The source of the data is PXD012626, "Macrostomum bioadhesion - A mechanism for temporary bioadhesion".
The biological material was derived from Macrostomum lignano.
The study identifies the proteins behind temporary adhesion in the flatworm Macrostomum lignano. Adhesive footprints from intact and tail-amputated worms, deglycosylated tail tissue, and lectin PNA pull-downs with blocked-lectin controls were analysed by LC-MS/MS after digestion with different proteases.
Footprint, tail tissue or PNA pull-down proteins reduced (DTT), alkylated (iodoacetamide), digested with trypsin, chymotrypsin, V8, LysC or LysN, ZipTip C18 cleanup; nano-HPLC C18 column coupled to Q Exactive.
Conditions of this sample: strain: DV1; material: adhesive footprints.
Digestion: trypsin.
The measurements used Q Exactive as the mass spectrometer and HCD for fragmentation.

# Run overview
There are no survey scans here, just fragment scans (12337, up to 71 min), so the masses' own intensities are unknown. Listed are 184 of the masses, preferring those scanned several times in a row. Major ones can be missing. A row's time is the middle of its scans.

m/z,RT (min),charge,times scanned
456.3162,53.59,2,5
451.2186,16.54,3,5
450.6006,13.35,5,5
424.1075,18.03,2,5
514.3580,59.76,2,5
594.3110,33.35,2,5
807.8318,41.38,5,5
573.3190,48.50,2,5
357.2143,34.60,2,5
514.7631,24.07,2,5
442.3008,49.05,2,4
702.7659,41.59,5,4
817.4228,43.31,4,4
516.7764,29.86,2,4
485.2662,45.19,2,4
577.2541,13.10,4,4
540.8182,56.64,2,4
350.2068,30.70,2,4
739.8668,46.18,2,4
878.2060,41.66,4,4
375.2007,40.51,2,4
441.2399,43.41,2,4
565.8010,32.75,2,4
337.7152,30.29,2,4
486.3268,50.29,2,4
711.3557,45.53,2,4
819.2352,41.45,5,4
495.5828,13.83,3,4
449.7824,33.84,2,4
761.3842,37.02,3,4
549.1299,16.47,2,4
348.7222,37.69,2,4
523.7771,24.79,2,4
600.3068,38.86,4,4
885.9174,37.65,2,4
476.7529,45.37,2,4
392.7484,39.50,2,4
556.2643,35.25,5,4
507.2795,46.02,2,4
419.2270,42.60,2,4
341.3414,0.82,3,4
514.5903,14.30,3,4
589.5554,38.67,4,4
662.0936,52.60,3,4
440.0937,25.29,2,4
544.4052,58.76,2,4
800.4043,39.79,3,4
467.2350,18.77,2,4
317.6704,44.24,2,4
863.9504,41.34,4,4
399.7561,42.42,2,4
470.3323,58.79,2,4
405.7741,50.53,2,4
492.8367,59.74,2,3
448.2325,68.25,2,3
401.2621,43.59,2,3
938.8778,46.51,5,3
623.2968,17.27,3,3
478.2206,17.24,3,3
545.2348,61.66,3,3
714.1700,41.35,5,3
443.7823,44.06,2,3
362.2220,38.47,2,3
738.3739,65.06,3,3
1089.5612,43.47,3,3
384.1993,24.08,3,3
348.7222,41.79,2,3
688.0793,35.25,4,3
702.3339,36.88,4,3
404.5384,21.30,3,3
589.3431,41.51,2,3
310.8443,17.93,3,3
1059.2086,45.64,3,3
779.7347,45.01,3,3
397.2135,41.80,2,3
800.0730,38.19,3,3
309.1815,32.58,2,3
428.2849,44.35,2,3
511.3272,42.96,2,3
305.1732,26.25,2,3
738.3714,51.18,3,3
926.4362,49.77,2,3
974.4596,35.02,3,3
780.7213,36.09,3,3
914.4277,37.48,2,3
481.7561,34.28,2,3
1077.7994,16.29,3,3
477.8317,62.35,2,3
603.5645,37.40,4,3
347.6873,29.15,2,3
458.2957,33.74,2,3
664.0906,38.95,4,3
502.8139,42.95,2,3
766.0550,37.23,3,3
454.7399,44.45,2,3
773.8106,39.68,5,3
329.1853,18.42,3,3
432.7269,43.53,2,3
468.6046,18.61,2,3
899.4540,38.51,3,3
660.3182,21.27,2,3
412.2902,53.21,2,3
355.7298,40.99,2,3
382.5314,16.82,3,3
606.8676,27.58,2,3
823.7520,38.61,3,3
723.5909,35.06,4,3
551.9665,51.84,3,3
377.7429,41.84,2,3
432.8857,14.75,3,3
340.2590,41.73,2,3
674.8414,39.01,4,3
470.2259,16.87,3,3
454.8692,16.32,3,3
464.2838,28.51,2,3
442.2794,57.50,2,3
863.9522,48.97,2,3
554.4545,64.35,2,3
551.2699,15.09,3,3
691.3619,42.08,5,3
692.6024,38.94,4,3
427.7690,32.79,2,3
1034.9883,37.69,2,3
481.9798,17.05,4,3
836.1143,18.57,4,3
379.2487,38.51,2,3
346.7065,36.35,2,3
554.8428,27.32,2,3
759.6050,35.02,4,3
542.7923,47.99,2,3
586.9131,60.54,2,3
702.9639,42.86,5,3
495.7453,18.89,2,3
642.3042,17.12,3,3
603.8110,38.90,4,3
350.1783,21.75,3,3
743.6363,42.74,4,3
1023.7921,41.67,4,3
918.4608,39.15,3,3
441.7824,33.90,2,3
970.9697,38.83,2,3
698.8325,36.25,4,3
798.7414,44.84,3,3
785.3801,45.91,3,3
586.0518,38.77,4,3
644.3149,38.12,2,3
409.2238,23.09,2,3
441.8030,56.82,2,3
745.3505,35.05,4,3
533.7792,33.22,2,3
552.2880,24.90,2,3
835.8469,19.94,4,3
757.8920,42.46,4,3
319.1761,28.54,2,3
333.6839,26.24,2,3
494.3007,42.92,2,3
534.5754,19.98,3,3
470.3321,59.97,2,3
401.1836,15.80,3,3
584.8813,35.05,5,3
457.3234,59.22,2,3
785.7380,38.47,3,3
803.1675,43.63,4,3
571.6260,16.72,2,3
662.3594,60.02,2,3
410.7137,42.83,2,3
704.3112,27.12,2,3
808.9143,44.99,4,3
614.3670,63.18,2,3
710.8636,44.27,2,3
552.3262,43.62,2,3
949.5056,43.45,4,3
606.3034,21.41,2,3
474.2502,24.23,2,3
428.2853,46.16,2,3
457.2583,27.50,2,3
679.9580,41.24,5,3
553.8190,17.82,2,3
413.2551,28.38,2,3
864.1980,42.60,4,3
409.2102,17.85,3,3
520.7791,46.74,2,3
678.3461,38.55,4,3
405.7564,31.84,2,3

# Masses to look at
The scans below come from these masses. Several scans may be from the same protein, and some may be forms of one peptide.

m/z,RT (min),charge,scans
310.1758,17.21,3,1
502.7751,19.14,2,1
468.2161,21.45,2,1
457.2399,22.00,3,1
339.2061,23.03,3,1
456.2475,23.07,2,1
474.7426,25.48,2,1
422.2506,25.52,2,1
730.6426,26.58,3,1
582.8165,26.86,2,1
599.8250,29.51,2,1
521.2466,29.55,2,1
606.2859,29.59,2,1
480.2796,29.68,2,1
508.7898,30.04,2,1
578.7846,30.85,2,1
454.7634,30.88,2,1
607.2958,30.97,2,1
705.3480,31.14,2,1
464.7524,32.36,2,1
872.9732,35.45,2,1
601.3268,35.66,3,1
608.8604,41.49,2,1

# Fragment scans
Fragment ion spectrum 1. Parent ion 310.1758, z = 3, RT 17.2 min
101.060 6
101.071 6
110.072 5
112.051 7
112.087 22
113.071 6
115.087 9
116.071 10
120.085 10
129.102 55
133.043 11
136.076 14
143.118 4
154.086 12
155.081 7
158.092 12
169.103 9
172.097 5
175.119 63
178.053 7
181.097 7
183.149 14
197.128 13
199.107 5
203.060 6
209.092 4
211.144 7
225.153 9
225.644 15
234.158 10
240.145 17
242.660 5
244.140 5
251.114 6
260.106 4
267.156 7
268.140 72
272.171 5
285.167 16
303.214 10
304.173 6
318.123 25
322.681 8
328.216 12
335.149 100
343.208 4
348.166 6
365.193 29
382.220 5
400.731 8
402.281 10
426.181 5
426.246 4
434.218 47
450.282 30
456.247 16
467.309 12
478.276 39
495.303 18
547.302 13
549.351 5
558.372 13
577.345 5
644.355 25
Best match: QRPLVC[Carbamidomethyl]R
Conf.: confident
Ion assignments: 101.071 [a1]; 112.087 [immonium R-NH3]; 133.043 [immonium C(cam)]; 158.092 [y1-NH3]; 175.119 [y1]; 183.149 [internal PL-CO]; 211.144 [internal PL]; 260.106 [internal VC[Carbamidomethyl]]; 267.156 [b2-H2O]; 268.140 [b2-NH3]; 285.167 [b2]; 304.173 [precursor-H2O+++]; 318.123 [y2-NH3]; 322.681 [y5++]; 335.149 [y2]; 365.193 [b3-NH3]; 382.220 [b3]; 400.731 [y6++]; 434.218 [y3]; 467.309 [a4]; 478.276 [b4-NH3]; 495.303 [b4]; 547.302 [y4]; 577.345 [b5-NH3]; 644.355 [y5]

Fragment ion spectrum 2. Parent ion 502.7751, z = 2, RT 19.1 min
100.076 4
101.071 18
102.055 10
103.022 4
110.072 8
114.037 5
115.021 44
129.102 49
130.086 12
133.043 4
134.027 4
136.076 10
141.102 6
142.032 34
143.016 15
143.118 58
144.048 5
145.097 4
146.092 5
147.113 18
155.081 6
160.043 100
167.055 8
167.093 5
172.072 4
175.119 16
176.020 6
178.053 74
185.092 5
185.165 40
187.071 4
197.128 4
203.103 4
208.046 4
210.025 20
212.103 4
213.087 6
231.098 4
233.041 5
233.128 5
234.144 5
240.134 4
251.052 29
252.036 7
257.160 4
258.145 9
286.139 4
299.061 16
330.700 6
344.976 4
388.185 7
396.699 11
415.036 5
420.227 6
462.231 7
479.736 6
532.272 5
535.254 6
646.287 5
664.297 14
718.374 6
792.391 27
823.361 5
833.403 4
Best match: VIKEDC[Carbamidomethyl]IK
Conf.: probable
Ion assignments: 102.055 [immonium E]; 129.102 [y1-H2O]; 130.086 [y1-NH3]; 133.043 [immonium C(cam)]; 147.113 [y1]; 185.165 [a2]; 388.185 [y6-NH3++]; 396.699 [y6++]; 420.227 [y3]; 535.254 [y4]; 646.287 [y5-H2O]; 664.297 [y5]; 792.391 [y6]

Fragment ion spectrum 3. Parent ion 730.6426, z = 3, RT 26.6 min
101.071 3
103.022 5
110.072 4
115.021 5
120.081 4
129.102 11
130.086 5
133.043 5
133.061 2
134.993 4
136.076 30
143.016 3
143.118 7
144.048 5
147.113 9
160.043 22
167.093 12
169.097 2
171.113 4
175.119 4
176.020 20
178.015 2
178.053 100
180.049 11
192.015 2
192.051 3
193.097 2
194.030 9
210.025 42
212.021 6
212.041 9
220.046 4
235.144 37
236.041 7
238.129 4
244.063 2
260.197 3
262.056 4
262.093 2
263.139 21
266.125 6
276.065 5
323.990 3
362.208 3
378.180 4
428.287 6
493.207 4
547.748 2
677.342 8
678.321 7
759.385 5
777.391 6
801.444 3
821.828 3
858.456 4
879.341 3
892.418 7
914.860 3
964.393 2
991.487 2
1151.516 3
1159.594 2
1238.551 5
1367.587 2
Best match: YVVADC[Carbamidomethyl]DESC[Carbamidomethyl]VDVGKDC[Carbamidomethyl]AK
Conf.: confident
Ion assignments: 129.102 [y1-H2O]; 130.086 [y1-NH3]; 133.043 [immonium C(cam)]; 136.076 [immonium Y]; 147.113 [y1]; 235.144 [a2]; 263.139 [b2]; 362.208 [b3]; 378.180 [y3]; 493.207 [y4]; 678.321 [y6]; 759.385 [y7-H2O]; 777.391 [y7]; 821.828 [y14++]; 879.341 [y15++]; 892.418 [y8]; 914.860 [y16++]; 964.393 [y17++]; 991.487 [y9]; 1151.516 [y10]; 1238.551 [y11]; 1367.587 [y12]

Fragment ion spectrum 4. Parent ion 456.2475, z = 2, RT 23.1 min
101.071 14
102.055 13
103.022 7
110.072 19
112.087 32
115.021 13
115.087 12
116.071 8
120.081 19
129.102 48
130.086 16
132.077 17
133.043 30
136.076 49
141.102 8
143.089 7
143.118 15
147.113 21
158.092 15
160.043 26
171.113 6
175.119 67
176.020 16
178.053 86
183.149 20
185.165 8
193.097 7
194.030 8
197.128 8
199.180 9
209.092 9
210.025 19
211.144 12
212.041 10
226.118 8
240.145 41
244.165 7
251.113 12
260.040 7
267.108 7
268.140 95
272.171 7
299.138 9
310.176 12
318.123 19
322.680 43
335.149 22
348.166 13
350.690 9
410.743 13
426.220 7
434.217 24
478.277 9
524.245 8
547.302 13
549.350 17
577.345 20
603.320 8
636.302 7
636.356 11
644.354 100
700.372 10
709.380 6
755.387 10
Relative to scan 1, the neutral mass is about 17.03 Da lighter. The peaks in common include that scan's y1, y2, y3, y4, y5 and y5++. Moved by the same mass: that scan's b2 to 268.140, b4 to 478.277.
Best match: [Gln->pyro-Glu]-QRPLVC[Carbamidomethyl]R
Conf.: confident
Ion assignments: 101.071 [immonium Q]; 112.087 [immonium R-NH3]; 133.043 [immonium C(cam)]; 158.092 [y1-NH3]; 175.119 [y1]; 240.145 [a2]; 251.113 [b2-NH3]; 268.140 [b2]; 318.123 [y2-NH3]; 322.680 [y5++]; 335.149 [y2]; 348.166 [b3-NH3]; 434.217 [y3]; 478.277 [b4]; 547.302 [y4]; 549.350 [a5]; 577.345 [b5]; 644.354 [y5]

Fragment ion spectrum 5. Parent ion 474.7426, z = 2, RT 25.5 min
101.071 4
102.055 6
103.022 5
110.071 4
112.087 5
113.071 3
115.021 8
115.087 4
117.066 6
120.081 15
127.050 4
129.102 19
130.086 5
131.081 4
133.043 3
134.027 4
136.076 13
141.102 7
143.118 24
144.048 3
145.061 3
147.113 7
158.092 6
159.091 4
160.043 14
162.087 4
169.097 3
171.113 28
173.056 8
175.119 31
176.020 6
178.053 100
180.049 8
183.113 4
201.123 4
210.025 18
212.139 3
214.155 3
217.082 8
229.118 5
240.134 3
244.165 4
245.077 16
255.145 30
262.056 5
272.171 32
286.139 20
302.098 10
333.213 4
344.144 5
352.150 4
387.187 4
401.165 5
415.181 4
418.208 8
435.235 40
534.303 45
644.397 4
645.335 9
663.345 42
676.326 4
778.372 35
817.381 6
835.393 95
Best match: LGDEVYPR
Conf.: confident
Ion assignments: 102.055 [immonium E]; 112.087 [immonium R-NH3]; 136.076 [immonium Y]; 143.118 [a2]; 145.061 [internal GD-CO]; 158.092 [y1-NH3]; 171.113 [b2]; 173.056 [internal GD]; 175.119 [y1]; 201.123 [internal EV-CO]; 217.082 [internal DE-CO]; 229.118 [internal EV]; 245.077 [internal DE]; 255.145 [y2-NH3]; 272.171 [y2]; 286.139 [b3]; 302.098 [internal GDE]; 344.144 [internal DEV]; 387.187 [a4]; 401.165 [internal GDEV]; 415.181 [b4]; 435.235 [y3]; 534.303 [y4]; 645.335 [y5-H2O]; 663.345 [y5]; 778.372 [y6]; 817.381 [y7-H2O]; 835.393 [y7]

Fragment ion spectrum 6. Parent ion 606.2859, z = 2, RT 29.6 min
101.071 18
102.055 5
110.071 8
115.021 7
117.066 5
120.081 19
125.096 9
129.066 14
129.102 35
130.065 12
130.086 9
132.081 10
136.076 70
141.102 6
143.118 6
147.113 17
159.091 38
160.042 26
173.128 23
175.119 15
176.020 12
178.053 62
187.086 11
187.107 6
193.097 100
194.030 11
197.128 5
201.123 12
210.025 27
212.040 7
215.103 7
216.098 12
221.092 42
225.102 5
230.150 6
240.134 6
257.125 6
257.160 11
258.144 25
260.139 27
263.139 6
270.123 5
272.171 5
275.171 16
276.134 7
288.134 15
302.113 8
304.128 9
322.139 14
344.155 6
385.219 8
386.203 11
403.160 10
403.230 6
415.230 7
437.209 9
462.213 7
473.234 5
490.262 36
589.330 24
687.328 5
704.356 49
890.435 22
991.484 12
Best match: GYTWDVSQQK
Conf.: confident
Ion assignments: 101.071 [immonium Q]; 129.102 [y1-H2O]; 130.086 [y1-NH3]; 136.076 [immonium Y]; 147.113 [y1]; 159.091 [immonium W]; 187.107 [internal VS]; 193.097 [a2]; 215.103 [internal DV]; 216.098 [internal SQ]; 221.092 [b2]; 257.125 [internal QQ]; 257.160 [y2-H2O]; 258.144 [y2-NH3]; 260.139 [internal TW-CO]; 270.123 [internal TW-H2O]; 275.171 [y2]; 288.134 [internal TW]; 302.113 [internal WD]; 304.128 [b3-H2O]; 322.139 [b3]; 344.155 [internal SQQ]; 385.219 [y3-H2O]; 386.203 [y3-NH3]; 403.160 [internal TWD]; 403.230 [y3]; 437.209 [y7-NH3++]; 473.234 [y4-NH3]; 490.262 [y4]; 589.330 [y5]; 687.328 [y6-NH3]; 704.356 [y6]; 890.435 [y7]; 991.484 [y8]

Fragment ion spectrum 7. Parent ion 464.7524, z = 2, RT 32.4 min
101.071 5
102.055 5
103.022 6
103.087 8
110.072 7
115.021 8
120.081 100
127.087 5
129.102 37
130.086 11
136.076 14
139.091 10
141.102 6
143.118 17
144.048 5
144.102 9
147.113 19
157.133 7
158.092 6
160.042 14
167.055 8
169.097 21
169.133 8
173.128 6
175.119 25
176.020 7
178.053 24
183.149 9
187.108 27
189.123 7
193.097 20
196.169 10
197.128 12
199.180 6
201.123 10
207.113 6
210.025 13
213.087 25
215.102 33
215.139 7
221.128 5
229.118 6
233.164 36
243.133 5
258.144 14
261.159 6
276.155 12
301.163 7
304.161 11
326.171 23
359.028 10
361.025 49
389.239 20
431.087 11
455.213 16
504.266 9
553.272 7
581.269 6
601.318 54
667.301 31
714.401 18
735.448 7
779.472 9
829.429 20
Best match: VDLPDLEK
Conf.: confident
Ion assignments: 102.055 [immonium E]; 129.102 [y1-H2O]; 130.086 [y1-NH3]; 147.113 [y1]; 187.108 [a2]; 215.102 [b2]; 258.144 [y2-H2O]; 276.155 [y2]; 301.163 [y5++]; 326.171 [internal DLP]; 389.239 [y3]; 455.213 [internal PDLE]; 504.266 [y4]; 601.318 [y5]; 714.401 [y6]; 829.429 [y7]

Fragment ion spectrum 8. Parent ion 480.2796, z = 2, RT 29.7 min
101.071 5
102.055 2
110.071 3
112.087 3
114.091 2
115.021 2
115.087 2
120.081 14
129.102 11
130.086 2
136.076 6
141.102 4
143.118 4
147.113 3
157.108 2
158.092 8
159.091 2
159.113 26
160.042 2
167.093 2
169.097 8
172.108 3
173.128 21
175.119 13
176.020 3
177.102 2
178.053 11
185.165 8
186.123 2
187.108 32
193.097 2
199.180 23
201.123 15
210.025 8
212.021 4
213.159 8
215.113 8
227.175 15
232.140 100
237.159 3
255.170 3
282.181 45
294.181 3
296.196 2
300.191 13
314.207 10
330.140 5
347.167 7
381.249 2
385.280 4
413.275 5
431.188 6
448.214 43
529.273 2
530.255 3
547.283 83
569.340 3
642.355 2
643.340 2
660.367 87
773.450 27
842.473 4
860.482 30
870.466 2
Best match: VSILVTDGR
Conf.: confident
Ion assignments: 112.087 [immonium R-NH3]; 157.108 [y1-H2O]; 158.092 [y1-NH3]; 159.113 [a2]; 169.097 [b2-H2O]; 173.128 [internal SI-CO]; 175.119 [y1]; 185.165 [internal LV-CO]; 187.108 [b2]; 199.180 [internal IL-CO]; 201.123 [internal SI]; 213.159 [internal LV]; 215.113 [y2-NH3]; 227.175 [internal IL]; 232.140 [y2]; 282.181 [b3-H2O]; 296.196 [internal SIL-H2O]; 300.191 [b3]; 314.207 [internal SIL]; 330.140 [y3-NH3]; 347.167 [y3]; 385.280 [a4]; 413.275 [b4]; 431.188 [y4-NH3]; 448.214 [y4]; 529.273 [y5-H2O]; 530.255 [y5-NH3]; 547.283 [y5]; 642.355 [y6-H2O]; 643.340 [y6-NH3]; 660.367 [y6]; 773.450 [y7]; 842.473 [y8-H2O]; 860.482 [y8]

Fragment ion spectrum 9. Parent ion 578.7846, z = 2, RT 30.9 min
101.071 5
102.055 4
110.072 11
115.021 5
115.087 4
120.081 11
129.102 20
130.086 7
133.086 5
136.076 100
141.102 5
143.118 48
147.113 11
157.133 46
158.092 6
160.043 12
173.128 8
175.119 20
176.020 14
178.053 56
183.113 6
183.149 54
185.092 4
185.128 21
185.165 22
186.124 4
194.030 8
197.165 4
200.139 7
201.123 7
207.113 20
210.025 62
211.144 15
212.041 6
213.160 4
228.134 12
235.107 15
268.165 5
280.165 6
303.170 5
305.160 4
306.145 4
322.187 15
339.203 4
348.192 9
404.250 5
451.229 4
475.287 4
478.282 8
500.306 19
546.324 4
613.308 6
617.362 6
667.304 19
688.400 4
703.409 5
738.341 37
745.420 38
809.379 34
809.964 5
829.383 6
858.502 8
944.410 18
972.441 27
Best match: ALYAASEEFR
Conf.: confident
Ion assignments: 102.055 [immonium E]; 120.081 [immonium F]; 136.076 [immonium Y]; 157.133 [a2]; 158.092 [y1-NH3]; 175.119 [y1]; 185.128 [b2]; 305.160 [y2-NH3]; 306.145 [internal YAA]; 322.187 [y2]; 348.192 [b3]; 451.229 [y3]; 667.304 [y5]; 738.341 [y6]; 809.379 [y7]; 972.441 [y8]

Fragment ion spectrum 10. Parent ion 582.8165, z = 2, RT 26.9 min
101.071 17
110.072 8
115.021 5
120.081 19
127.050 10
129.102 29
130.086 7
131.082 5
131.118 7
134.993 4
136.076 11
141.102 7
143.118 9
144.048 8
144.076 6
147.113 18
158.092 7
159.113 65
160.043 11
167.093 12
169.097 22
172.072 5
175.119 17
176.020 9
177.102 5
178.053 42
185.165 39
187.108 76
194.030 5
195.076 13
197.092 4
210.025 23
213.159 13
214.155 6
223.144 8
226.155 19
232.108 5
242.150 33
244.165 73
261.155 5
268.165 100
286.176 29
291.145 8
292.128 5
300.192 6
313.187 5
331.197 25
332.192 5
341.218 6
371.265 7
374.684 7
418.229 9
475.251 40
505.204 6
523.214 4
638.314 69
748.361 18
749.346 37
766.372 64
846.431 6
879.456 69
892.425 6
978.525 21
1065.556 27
Best match: VSVIQYGSSPK
Conf.: confident
Ion assignments: 101.071 [immonium Q]; 129.102 [y1-H2O]; 130.086 [y1-NH3]; 136.076 [immonium Y]; 147.113 [y1]; 159.113 [a2]; 169.097 [b2-H2O]; 185.165 [internal VI-CO]; 187.108 [b2]; 213.159 [internal VI]; 214.155 [internal IQ-CO]; 226.155 [y2-H2O]; 242.150 [internal IQ]; 244.165 [y2]; 268.165 [b3-H2O]; 286.176 [b3]; 292.128 [internal QY]; 300.192 [internal SVI]; 313.187 [y3-H2O]; 331.197 [y3]; 341.218 [internal VIQ]; 374.684 [y7-H2O++]; 418.229 [y4]; 475.251 [y5]; 638.314 [y6]; 748.361 [y7-H2O]; 749.346 [y7-NH3]; 766.372 [y7]; 879.456 [y8]; 978.525 [y9]; 1065.556 [y10]

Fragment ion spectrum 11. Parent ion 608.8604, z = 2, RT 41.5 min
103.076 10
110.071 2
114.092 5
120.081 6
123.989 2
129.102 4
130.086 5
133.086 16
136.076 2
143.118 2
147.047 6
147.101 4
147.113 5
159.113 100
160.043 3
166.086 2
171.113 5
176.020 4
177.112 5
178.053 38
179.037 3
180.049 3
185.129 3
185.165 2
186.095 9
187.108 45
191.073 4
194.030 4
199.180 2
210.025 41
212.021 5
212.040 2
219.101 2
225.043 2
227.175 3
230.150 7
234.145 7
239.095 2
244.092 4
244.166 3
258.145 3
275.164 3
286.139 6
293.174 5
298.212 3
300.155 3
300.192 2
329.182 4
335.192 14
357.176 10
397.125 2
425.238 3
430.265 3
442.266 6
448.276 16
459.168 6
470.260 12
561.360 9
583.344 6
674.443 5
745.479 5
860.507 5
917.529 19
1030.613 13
Best match: SVLGDALILTSK
Conf.: confident
Ion assignments: 129.102 [y1-H2O]; 130.086 [y1-NH3]; 143.118 [internal LG-CO]; 147.113 [y1]; 159.113 [a2]; 171.113 [internal LG]; 185.129 [internal AL]; 187.108 [b2]; 199.180 [internal LI-CO]; 227.175 [internal LI]; 234.145 [y2]; 244.092 [internal GDA]; 286.139 [internal LGD]; 298.212 [internal ALI]; 300.155 [internal DAL]; 300.192 [b3]; 335.192 [y3]; 357.176 [internal LGDA]; 430.265 [y4-H2O]; 448.276 [y4]; 561.360 [y5]; 674.443 [y6]; 745.479 [y7]; 860.507 [y8]; 917.529 [y9]; 1030.613 [y10]

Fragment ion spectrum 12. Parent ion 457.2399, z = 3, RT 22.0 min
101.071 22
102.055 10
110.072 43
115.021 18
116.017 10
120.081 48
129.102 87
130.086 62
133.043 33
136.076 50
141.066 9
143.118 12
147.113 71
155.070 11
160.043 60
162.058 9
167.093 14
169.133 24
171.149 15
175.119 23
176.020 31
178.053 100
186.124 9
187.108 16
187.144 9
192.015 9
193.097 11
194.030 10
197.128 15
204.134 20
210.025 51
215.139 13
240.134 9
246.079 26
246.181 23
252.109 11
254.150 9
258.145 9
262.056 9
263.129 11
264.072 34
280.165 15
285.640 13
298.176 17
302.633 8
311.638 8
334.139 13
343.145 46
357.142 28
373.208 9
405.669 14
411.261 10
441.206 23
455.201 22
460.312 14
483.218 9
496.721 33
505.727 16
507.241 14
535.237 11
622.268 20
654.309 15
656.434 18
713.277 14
Best match: HRDGSC[Carbamidomethyl]PVTLVK as its M+1 isotope
Conf.: confident
Ion assignments: 110.072 [immonium H]; 129.102 [y1-H2O]; 130.086 [y1-NH3]; 133.043 [immonium C(cam)]; 147.113 [y1]; 246.181 [y2]; 280.165 [internal PVT-H2O]; 298.176 [internal PVT]; 357.142 [b6++]; 405.669 [b7++]; 411.261 [internal PVTL]; 455.201 [b8++]; 460.312 [y4]; 496.721 [b9-H2O++]; 505.727 [b9++]; 535.237 [b5-H2O]; 656.434 [y6]; 713.277 [b6]

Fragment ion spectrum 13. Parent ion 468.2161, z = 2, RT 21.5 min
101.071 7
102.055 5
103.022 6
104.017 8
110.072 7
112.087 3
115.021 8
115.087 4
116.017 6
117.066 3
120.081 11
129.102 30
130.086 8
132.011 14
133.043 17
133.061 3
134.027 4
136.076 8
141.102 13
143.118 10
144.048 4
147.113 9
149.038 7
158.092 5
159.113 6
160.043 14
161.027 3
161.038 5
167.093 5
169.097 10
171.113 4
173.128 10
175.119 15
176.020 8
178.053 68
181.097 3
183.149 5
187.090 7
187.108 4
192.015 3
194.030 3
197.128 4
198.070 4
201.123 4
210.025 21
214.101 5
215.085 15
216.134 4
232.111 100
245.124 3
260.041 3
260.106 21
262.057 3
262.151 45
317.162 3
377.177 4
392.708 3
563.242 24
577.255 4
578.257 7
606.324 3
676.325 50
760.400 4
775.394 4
Best match: C[Carbamidomethyl]VLGEDSR
Conf.: probable
Next best: C[Carbamidomethyl]VLDADSR [unlikely]
Ion assignments, assuming the first: 102.055 [immonium E]; 112.087 [immonium R-NH3]; 133.043 [a1]; 143.118 [internal LG-CO]; 158.092 [y1-NH3]; 171.113 [internal LG]; 175.119 [y1]; 232.111 [a2]; 245.124 [y2-NH3]; 260.106 [b2]; 262.151 [y2]; 377.177 [y3]; 563.242 [y5]; 676.325 [y6]; 775.394 [y7]

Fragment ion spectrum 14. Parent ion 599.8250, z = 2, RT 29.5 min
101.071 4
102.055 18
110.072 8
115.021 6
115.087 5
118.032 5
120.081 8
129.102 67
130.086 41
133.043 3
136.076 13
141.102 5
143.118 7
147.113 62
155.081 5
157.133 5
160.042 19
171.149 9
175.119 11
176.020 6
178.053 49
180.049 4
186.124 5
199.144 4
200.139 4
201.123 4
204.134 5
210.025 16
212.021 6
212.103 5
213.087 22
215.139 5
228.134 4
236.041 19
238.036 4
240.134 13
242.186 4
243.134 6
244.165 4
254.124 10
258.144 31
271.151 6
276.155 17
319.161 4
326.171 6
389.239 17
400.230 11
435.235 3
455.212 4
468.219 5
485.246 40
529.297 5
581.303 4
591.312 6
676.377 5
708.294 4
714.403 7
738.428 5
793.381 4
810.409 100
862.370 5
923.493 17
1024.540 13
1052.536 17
Compared with scan 7, this peptide measures about 270.15 Da heavier. The peaks in common include scan 7's y1, y2, y3 and y6. Shifted by that mass: scan 7's b2 to 485.246 (b4 here).
Best match: NRVDLPDLEK
Conf.: confident
Ion assignments: 102.055 [immonium E]; 129.102 [y1-H2O]; 130.086 [y1-NH3]; 147.113 [y1]; 213.087 [internal PD]; 215.139 [internal LE-CO]; 243.134 [internal LE]; 254.124 [b2-NH3]; 258.144 [y2-H2O]; 271.151 [b2]; 276.155 [y2]; 326.171 [internal DLP]; 389.239 [y3]; 455.212 [internal PDLE]; 468.219 [b4-NH3]; 485.246 [b4]; 581.303 [b5-NH3]; 591.312 [precursor-NH3++]; 714.403 [y6]; 793.381 [b7-NH3]; 810.409 [b7]; 923.493 [b8]; 1024.540 [a9]; 1052.536 [b9]

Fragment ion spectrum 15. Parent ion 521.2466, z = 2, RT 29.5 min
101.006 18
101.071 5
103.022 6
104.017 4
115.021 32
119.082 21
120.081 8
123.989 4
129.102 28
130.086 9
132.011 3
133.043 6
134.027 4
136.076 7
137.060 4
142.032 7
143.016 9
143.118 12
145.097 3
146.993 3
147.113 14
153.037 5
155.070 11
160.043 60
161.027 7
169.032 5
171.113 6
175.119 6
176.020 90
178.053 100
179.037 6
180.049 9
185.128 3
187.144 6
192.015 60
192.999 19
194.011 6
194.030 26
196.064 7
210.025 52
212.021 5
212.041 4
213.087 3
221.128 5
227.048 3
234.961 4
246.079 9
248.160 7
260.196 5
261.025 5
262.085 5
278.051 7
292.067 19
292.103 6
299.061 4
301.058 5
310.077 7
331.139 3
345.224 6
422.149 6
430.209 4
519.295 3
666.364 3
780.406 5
Best match: TC[Carbamidomethyl]NFC[Carbamidomethyl]VIK
Conf.: probable
Ion assignments: 120.081 [immonium F]; 129.102 [y1-H2O]; 130.086 [y1-NH3]; 133.043 [immonium C(cam)]; 147.113 [y1]; 260.196 [y2]; 262.085 [b2]; 519.295 [y4]; 666.364 [y5]; 780.406 [y6]

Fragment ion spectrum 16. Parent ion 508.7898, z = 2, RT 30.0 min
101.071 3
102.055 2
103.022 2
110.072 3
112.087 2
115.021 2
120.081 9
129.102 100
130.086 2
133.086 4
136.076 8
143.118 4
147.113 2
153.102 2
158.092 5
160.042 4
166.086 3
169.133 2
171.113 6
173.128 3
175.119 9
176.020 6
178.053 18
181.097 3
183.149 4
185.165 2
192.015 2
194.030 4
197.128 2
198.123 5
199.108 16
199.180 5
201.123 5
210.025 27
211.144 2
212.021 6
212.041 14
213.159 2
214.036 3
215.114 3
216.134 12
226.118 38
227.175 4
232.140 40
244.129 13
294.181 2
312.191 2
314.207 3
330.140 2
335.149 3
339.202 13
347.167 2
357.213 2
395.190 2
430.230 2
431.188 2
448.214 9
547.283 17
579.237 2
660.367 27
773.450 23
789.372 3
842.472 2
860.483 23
Compared with scan 8, the neutral mass is about 57.02 Da heavier. The peaks in common include scan 8's y1, y2, y3, y4, y5, y6, y7 and y8. Moved by the same mass: that scan's b2 to 244.129, b3 to 357.213.
Best match: [Carbamidomethyl]-VSILVTDGR
Conf.: probable
Ion assignments: 112.087 [immonium R-NH3]; 129.102 [a1]; 158.092 [y1-NH3]; 173.128 [internal SI-CO]; 175.119 [y1]; 185.165 [internal LV-CO]; 199.180 [internal IL-CO]; 201.123 [internal SI]; 213.159 [internal LV]; 215.114 [y2-NH3]; 216.134 [a2]; 226.118 [b2-H2O]; 227.175 [internal IL]; 232.140 [y2]; 244.129 [b2]; 314.207 [internal SIL]; 330.140 [y3-NH3]; 339.202 [b3-H2O]; 347.167 [y3]; 357.213 [b3]; 431.188 [y4-NH3]; 448.214 [y4]; 547.283 [y5]; 660.367 [y6]; 773.450 [y7]; 860.483 [y8]

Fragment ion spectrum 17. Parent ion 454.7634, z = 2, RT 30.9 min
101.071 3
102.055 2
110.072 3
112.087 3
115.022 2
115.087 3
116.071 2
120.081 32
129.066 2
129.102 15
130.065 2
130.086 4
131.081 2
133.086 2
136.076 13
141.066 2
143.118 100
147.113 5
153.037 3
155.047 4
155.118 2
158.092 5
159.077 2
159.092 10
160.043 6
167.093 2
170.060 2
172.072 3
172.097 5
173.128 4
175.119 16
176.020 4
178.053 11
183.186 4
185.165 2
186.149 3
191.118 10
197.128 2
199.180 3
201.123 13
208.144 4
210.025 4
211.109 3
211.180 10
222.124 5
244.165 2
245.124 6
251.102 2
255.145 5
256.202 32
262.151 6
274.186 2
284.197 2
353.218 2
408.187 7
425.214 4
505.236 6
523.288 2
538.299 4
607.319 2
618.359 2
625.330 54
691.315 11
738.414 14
Best match: [Carbamidomethyl]-LISIYSR
Conf.: probable
Ion assignments: 112.087 [immonium R-NH3]; 136.076 [immonium Y]; 143.118 [a1]; 158.092 [y1-NH3]; 173.128 [internal IS-CO]; 175.119 [y1]; 201.123 [internal IS]; 245.124 [y2-NH3]; 251.102 [internal YS]; 256.202 [a2]; 262.151 [y2]; 284.197 [b2]; 353.218 [b3-H2O]; 408.187 [y3-NH3]; 425.214 [y3]; 538.299 [y4]; 607.319 [y5-H2O]; 625.330 [y5]; 738.414 [y6]

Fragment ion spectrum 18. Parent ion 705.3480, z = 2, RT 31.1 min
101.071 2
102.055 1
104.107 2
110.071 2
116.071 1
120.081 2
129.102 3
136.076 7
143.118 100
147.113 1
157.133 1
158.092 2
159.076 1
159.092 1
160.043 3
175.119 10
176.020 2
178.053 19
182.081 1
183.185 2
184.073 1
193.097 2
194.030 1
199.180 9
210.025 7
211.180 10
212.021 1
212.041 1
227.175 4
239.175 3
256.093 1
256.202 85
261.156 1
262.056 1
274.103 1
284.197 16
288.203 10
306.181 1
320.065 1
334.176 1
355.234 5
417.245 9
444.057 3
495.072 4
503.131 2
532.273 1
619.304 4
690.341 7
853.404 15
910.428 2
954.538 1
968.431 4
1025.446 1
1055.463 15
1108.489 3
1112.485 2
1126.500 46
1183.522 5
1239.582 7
Best match: [Carbamidomethyl]-LIASDYASDEIR
Conf.: likely
Ion assignments: 102.055 [immonium E]; 136.076 [immonium Y]; 143.118 [a1]; 158.092 [y1-NH3]; 159.076 [internal AS]; 175.119 [y1]; 256.093 [internal ASD-H2O]; 256.202 [a2]; 274.103 [internal ASD]; 284.197 [b2]; 288.203 [y2]; 355.234 [b3]; 417.245 [y3]; 532.273 [y4]; 619.304 [y5]; 690.341 [y6]; 853.404 [y7]; 968.431 [y8]; 1055.463 [y9]; 1108.489 [y10-H2O]; 1126.500 [y10]; 1239.582 [y11]

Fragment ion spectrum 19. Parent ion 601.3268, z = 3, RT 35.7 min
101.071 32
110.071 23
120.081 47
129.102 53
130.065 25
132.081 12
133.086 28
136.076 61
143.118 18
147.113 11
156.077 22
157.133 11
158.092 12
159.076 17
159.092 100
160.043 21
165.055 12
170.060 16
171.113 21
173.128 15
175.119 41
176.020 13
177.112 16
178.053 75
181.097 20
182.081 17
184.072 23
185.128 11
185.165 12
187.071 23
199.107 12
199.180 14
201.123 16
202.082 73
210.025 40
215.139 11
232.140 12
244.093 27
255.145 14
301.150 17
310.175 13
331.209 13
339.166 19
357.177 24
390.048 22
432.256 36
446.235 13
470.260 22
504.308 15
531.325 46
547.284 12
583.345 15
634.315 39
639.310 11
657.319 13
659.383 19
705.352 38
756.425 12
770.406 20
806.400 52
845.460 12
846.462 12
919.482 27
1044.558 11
Best match: [Carbamidomethyl]-SGVPTSAIIITASTSSPR
Conf.: likely
Ion assignments: 158.092 [y1-NH3]; 175.119 [y1]; 184.072 [b2-H2O]; 202.082 [b2]; 255.145 [y2-NH3]; 301.150 [b3]; 357.177 [internal PTSA]; 446.235 [y4]; 470.260 [internal PTSAI]; 547.284 [y5]; 583.345 [internal PTSAII]; 634.315 [y6]; 639.310 [b7-H2O]; 657.319 [b7]; 705.352 [y7]; 770.406 [b8]; 806.400 [y8]; 919.482 [y9]

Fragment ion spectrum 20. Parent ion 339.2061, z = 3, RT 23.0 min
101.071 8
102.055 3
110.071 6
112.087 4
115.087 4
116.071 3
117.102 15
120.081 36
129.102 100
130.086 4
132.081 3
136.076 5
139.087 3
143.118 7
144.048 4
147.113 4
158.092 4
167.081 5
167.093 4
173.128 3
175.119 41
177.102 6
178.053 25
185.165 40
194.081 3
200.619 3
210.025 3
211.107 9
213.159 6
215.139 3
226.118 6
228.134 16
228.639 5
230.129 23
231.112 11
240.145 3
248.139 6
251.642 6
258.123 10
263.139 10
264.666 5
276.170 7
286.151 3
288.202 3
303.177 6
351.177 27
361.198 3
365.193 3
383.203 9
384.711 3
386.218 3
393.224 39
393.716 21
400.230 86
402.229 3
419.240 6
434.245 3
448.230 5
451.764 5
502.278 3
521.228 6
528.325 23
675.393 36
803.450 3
Best match: IVQFKPQR
Conf.: confident
Ion assignments: 101.071 [immonium Q]; 112.087 [immonium R-NH3]; 120.081 [immonium F]; 158.092 [y1-NH3]; 175.119 [y1]; 185.165 [a2]; 200.619 [y3++]; 213.159 [b2]; 226.118 [internal PQ]; 228.134 [internal VQ]; 264.666 [y4++]; 276.170 [internal FK]; 286.151 [y2-NH3]; 303.177 [y2]; 383.203 [y3-NH3]; 393.716 [y6-NH3++]; 400.230 [y3]; 402.229 [y6++]; 451.764 [y7++]; 528.325 [y4]; 675.393 [y5]; 803.450 [y6]

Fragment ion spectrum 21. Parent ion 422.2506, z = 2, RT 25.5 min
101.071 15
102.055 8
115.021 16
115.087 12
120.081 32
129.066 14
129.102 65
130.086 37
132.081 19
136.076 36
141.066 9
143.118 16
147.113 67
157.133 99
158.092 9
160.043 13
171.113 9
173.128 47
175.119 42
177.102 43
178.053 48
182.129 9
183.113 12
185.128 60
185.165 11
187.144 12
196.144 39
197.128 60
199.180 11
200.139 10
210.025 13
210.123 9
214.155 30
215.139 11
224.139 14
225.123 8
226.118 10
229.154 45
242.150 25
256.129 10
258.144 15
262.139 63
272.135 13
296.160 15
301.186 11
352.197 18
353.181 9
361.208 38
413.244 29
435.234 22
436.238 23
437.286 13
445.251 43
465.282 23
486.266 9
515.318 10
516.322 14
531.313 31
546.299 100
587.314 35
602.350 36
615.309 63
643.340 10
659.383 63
Best match: QLAGIVDK
Conf.: confident
Ion assignments: 101.071 [a1]; 129.102 [y1-H2O]; 130.086 [y1-NH3]; 147.113 [y1]; 214.155 [a2]; 224.139 [b2-H2O]; 225.123 [b2-NH3]; 242.150 [b2]; 262.139 [y2]; 296.160 [b3-NH3]; 352.197 [b4-H2O]; 353.181 [b4-NH3]; 361.208 [y3]; 413.244 [precursor-H2O++]; 465.282 [b5-H2O]; 531.313 [y5]; 602.350 [y6]

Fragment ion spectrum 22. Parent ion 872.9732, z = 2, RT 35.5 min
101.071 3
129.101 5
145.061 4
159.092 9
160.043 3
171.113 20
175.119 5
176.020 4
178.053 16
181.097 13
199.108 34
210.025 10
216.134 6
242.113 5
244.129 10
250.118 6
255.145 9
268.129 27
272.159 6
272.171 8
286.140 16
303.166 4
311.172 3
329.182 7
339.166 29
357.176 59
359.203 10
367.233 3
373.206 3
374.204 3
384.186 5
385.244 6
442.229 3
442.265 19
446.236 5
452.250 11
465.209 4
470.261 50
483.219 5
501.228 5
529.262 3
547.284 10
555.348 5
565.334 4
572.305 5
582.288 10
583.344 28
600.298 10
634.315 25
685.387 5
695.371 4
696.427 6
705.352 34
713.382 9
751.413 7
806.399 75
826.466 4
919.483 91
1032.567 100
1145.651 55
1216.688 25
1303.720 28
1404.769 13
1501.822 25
Best match: SGVPTSAIIITASTSSPR
Conf.: confident
Ion assignments: 145.061 [b2]; 171.113 [internal PT-CO]; 175.119 [y1]; 181.097 [internal PT-H2O]; 199.108 [internal PT]; 216.134 [a3]; 244.129 [b3]; 255.145 [y2-NH3]; 268.129 [internal PTS-H2O]; 272.159 [internal SAI]; 272.171 [y2]; 286.140 [internal PTS]; 357.176 [internal PTSA]; 359.203 [y3]; 373.206 [internal TSAI]; 385.244 [internal SAII]; 442.229 [b5]; 446.236 [y4]; 470.261 [internal PTSAI]; 529.262 [b6]; 547.284 [y5]; 572.305 [a7]; 582.288 [b7-H2O]; 583.344 [internal PTSAII]; 600.298 [b7]; 634.315 [y6]; 685.387 [a8]; 695.371 [b8-H2O]; 705.352 [y7]; 713.382 [b8]; 751.413 [y15++]; 806.399 [y8]; 826.466 [b9]; 919.483 [y9]; 1032.567 [y10]; 1145.651 [y11]; 1216.688 [y12]; 1303.720 [y13]; 1404.769 [y14]; 1501.822 [y15]

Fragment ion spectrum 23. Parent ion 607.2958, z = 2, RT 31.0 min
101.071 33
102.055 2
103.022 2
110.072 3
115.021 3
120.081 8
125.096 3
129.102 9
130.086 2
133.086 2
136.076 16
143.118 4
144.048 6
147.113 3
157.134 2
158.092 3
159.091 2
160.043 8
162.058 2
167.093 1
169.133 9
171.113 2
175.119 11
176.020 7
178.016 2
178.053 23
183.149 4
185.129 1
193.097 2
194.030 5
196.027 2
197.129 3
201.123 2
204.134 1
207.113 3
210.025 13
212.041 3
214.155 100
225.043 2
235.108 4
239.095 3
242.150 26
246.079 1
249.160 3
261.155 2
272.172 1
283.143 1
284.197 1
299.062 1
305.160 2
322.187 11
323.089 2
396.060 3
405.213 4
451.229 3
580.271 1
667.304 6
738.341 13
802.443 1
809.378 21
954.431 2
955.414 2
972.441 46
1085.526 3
Against scan 9, this peptide measures about 57.02 Da heavier. Shared peaks include that scan's y1, y2, y3, y5, y6, y7 and y8. Moved by the same mass: that scan's b2 to 242.150, b3 to 405.213.
Best match: [Carbamidomethyl]-ALYAASEEFR
Conf.: probable
Ion assignments: 101.071 [a1]; 102.055 [immonium E]; 120.081 [immonium F]; 136.076 [immonium Y]; 158.092 [y1-NH3]; 175.119 [y1]; 207.113 [internal YA-CO]; 214.155 [a2]; 235.108 [internal YA]; 242.150 [b2]; 305.160 [y2-NH3]; 322.187 [y2]; 405.213 [b3]; 451.229 [y3]; 580.271 [y4]; 667.304 [y5]; 738.341 [y6]; 809.378 [y7]; 954.431 [y8-H2O]; 955.414 [y8-NH3]; 972.441 [y8]; 1085.526 [y9]

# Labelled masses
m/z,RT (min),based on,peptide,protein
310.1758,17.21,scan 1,QRPLVC[Carbamidomethyl]R,VWFA domain-containing protein (A0A1I8G8D6)
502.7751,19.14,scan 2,VIKEDC[Carbamidomethyl]IK,VWFA domain-containing protein (A0A1I8G8D6)
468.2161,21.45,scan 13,C[Carbamidomethyl]VLGEDSR,VWFA domain-containing protein (A0A1I8G8D6)
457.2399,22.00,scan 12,HRDGSC[Carbamidomethyl]PVTLVK as its M+1 isotope,VWFA domain-containing protein (A0A1I8G8D6)
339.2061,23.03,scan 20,IVQFKPQR,VWFA domain-containing protein (A0A1I8G8D6)
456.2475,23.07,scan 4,[Gln->pyro-Glu]-QRPLVC[Carbamidomethyl]R,VWFA domain-containing protein (A0A1I8G8D6)
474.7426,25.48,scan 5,LGDEVYPR,VWFA domain-containing protein (A0A1I8G8D6)
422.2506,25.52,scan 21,QLAGIVDK,VWFA domain-containing protein (A0A1I8G8D6)
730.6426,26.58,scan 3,YVVADC[Carbamidomethyl]DESC[Carbamidomethyl]VDVGKDC[Carbamidomethyl]AK,VWFA domain-containing protein (A0A1I8G8D6)
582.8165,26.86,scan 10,VSVIQYGSSPK,VWFA domain-containing protein (A0A1I8G8D6)
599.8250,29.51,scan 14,NRVDLPDLEK,VWFA domain-containing protein (A0A1I8G8D6)
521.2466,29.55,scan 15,TC[Carbamidomethyl]NFC[Carbamidomethyl]VIK,VWFA domain-containing protein (A0A1I8G8D6)
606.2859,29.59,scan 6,GYTWDVSQQK,VWFA domain-containing protein (A0A1I8G8D6)
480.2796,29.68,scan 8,VSILVTDGR,VWFA domain-containing protein (A0A1I8G8D6)
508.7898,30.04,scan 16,[Carbamidomethyl]-VSILVTDGR,VWFA domain-containing protein (A0A1I8G8D6)
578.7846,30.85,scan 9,ALYAASEEFR,VWFA domain-containing protein (A0A1I8G8D6)
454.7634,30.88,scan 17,[Carbamidomethyl]-LISIYSR,VWFA domain-containing protein (A0A1I8G8D6)
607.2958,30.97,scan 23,[Carbamidomethyl]-ALYAASEEFR,VWFA domain-containing protein (A0A1I8G8D6)
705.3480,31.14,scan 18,[Carbamidomethyl]-LIASDYASDEIR (uncertain),"VWFA domain-containing protein (A0A1I8G8D6), if the peptide is right"
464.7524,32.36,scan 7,VDLPDLEK,VWFA domain-containing protein (A0A1I8G8D6)
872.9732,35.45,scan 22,SGVPTSAIIITASTSSPR,VWFA domain-containing protein (A0A1I8G8D6)
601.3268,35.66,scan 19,[Carbamidomethyl]-SGVPTSAIIITASTSSPR (uncertain),"VWFA domain-containing protein (A0A1I8G8D6), if the peptide is right"
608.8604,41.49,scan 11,SVLGDALILTSK,VWFA domain-containing protein (A0A1I8G8D6)

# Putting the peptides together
- Scans 1, 2, 3, 4, 5, 6, 7, 8, 9, 10, 11, 12, 13, 14, 15, 16, 17, 20, 21, 22 and 23: 18 peptides of VWFA domain-containing protein (A0A1I8G8D6). These scans cover residues 3026-3033, 3096-3105, 3160-3186, 3281-3287, 3290-3309, 3445-3452, 3500-3510, 3515-3522, 3543-3552, 3562-3570, 3624-3631, 3779-3790, 3911-3928, 3954-3963 and 3998-4004 of its 6131 residues. Scans 18 and 19 may belong here too.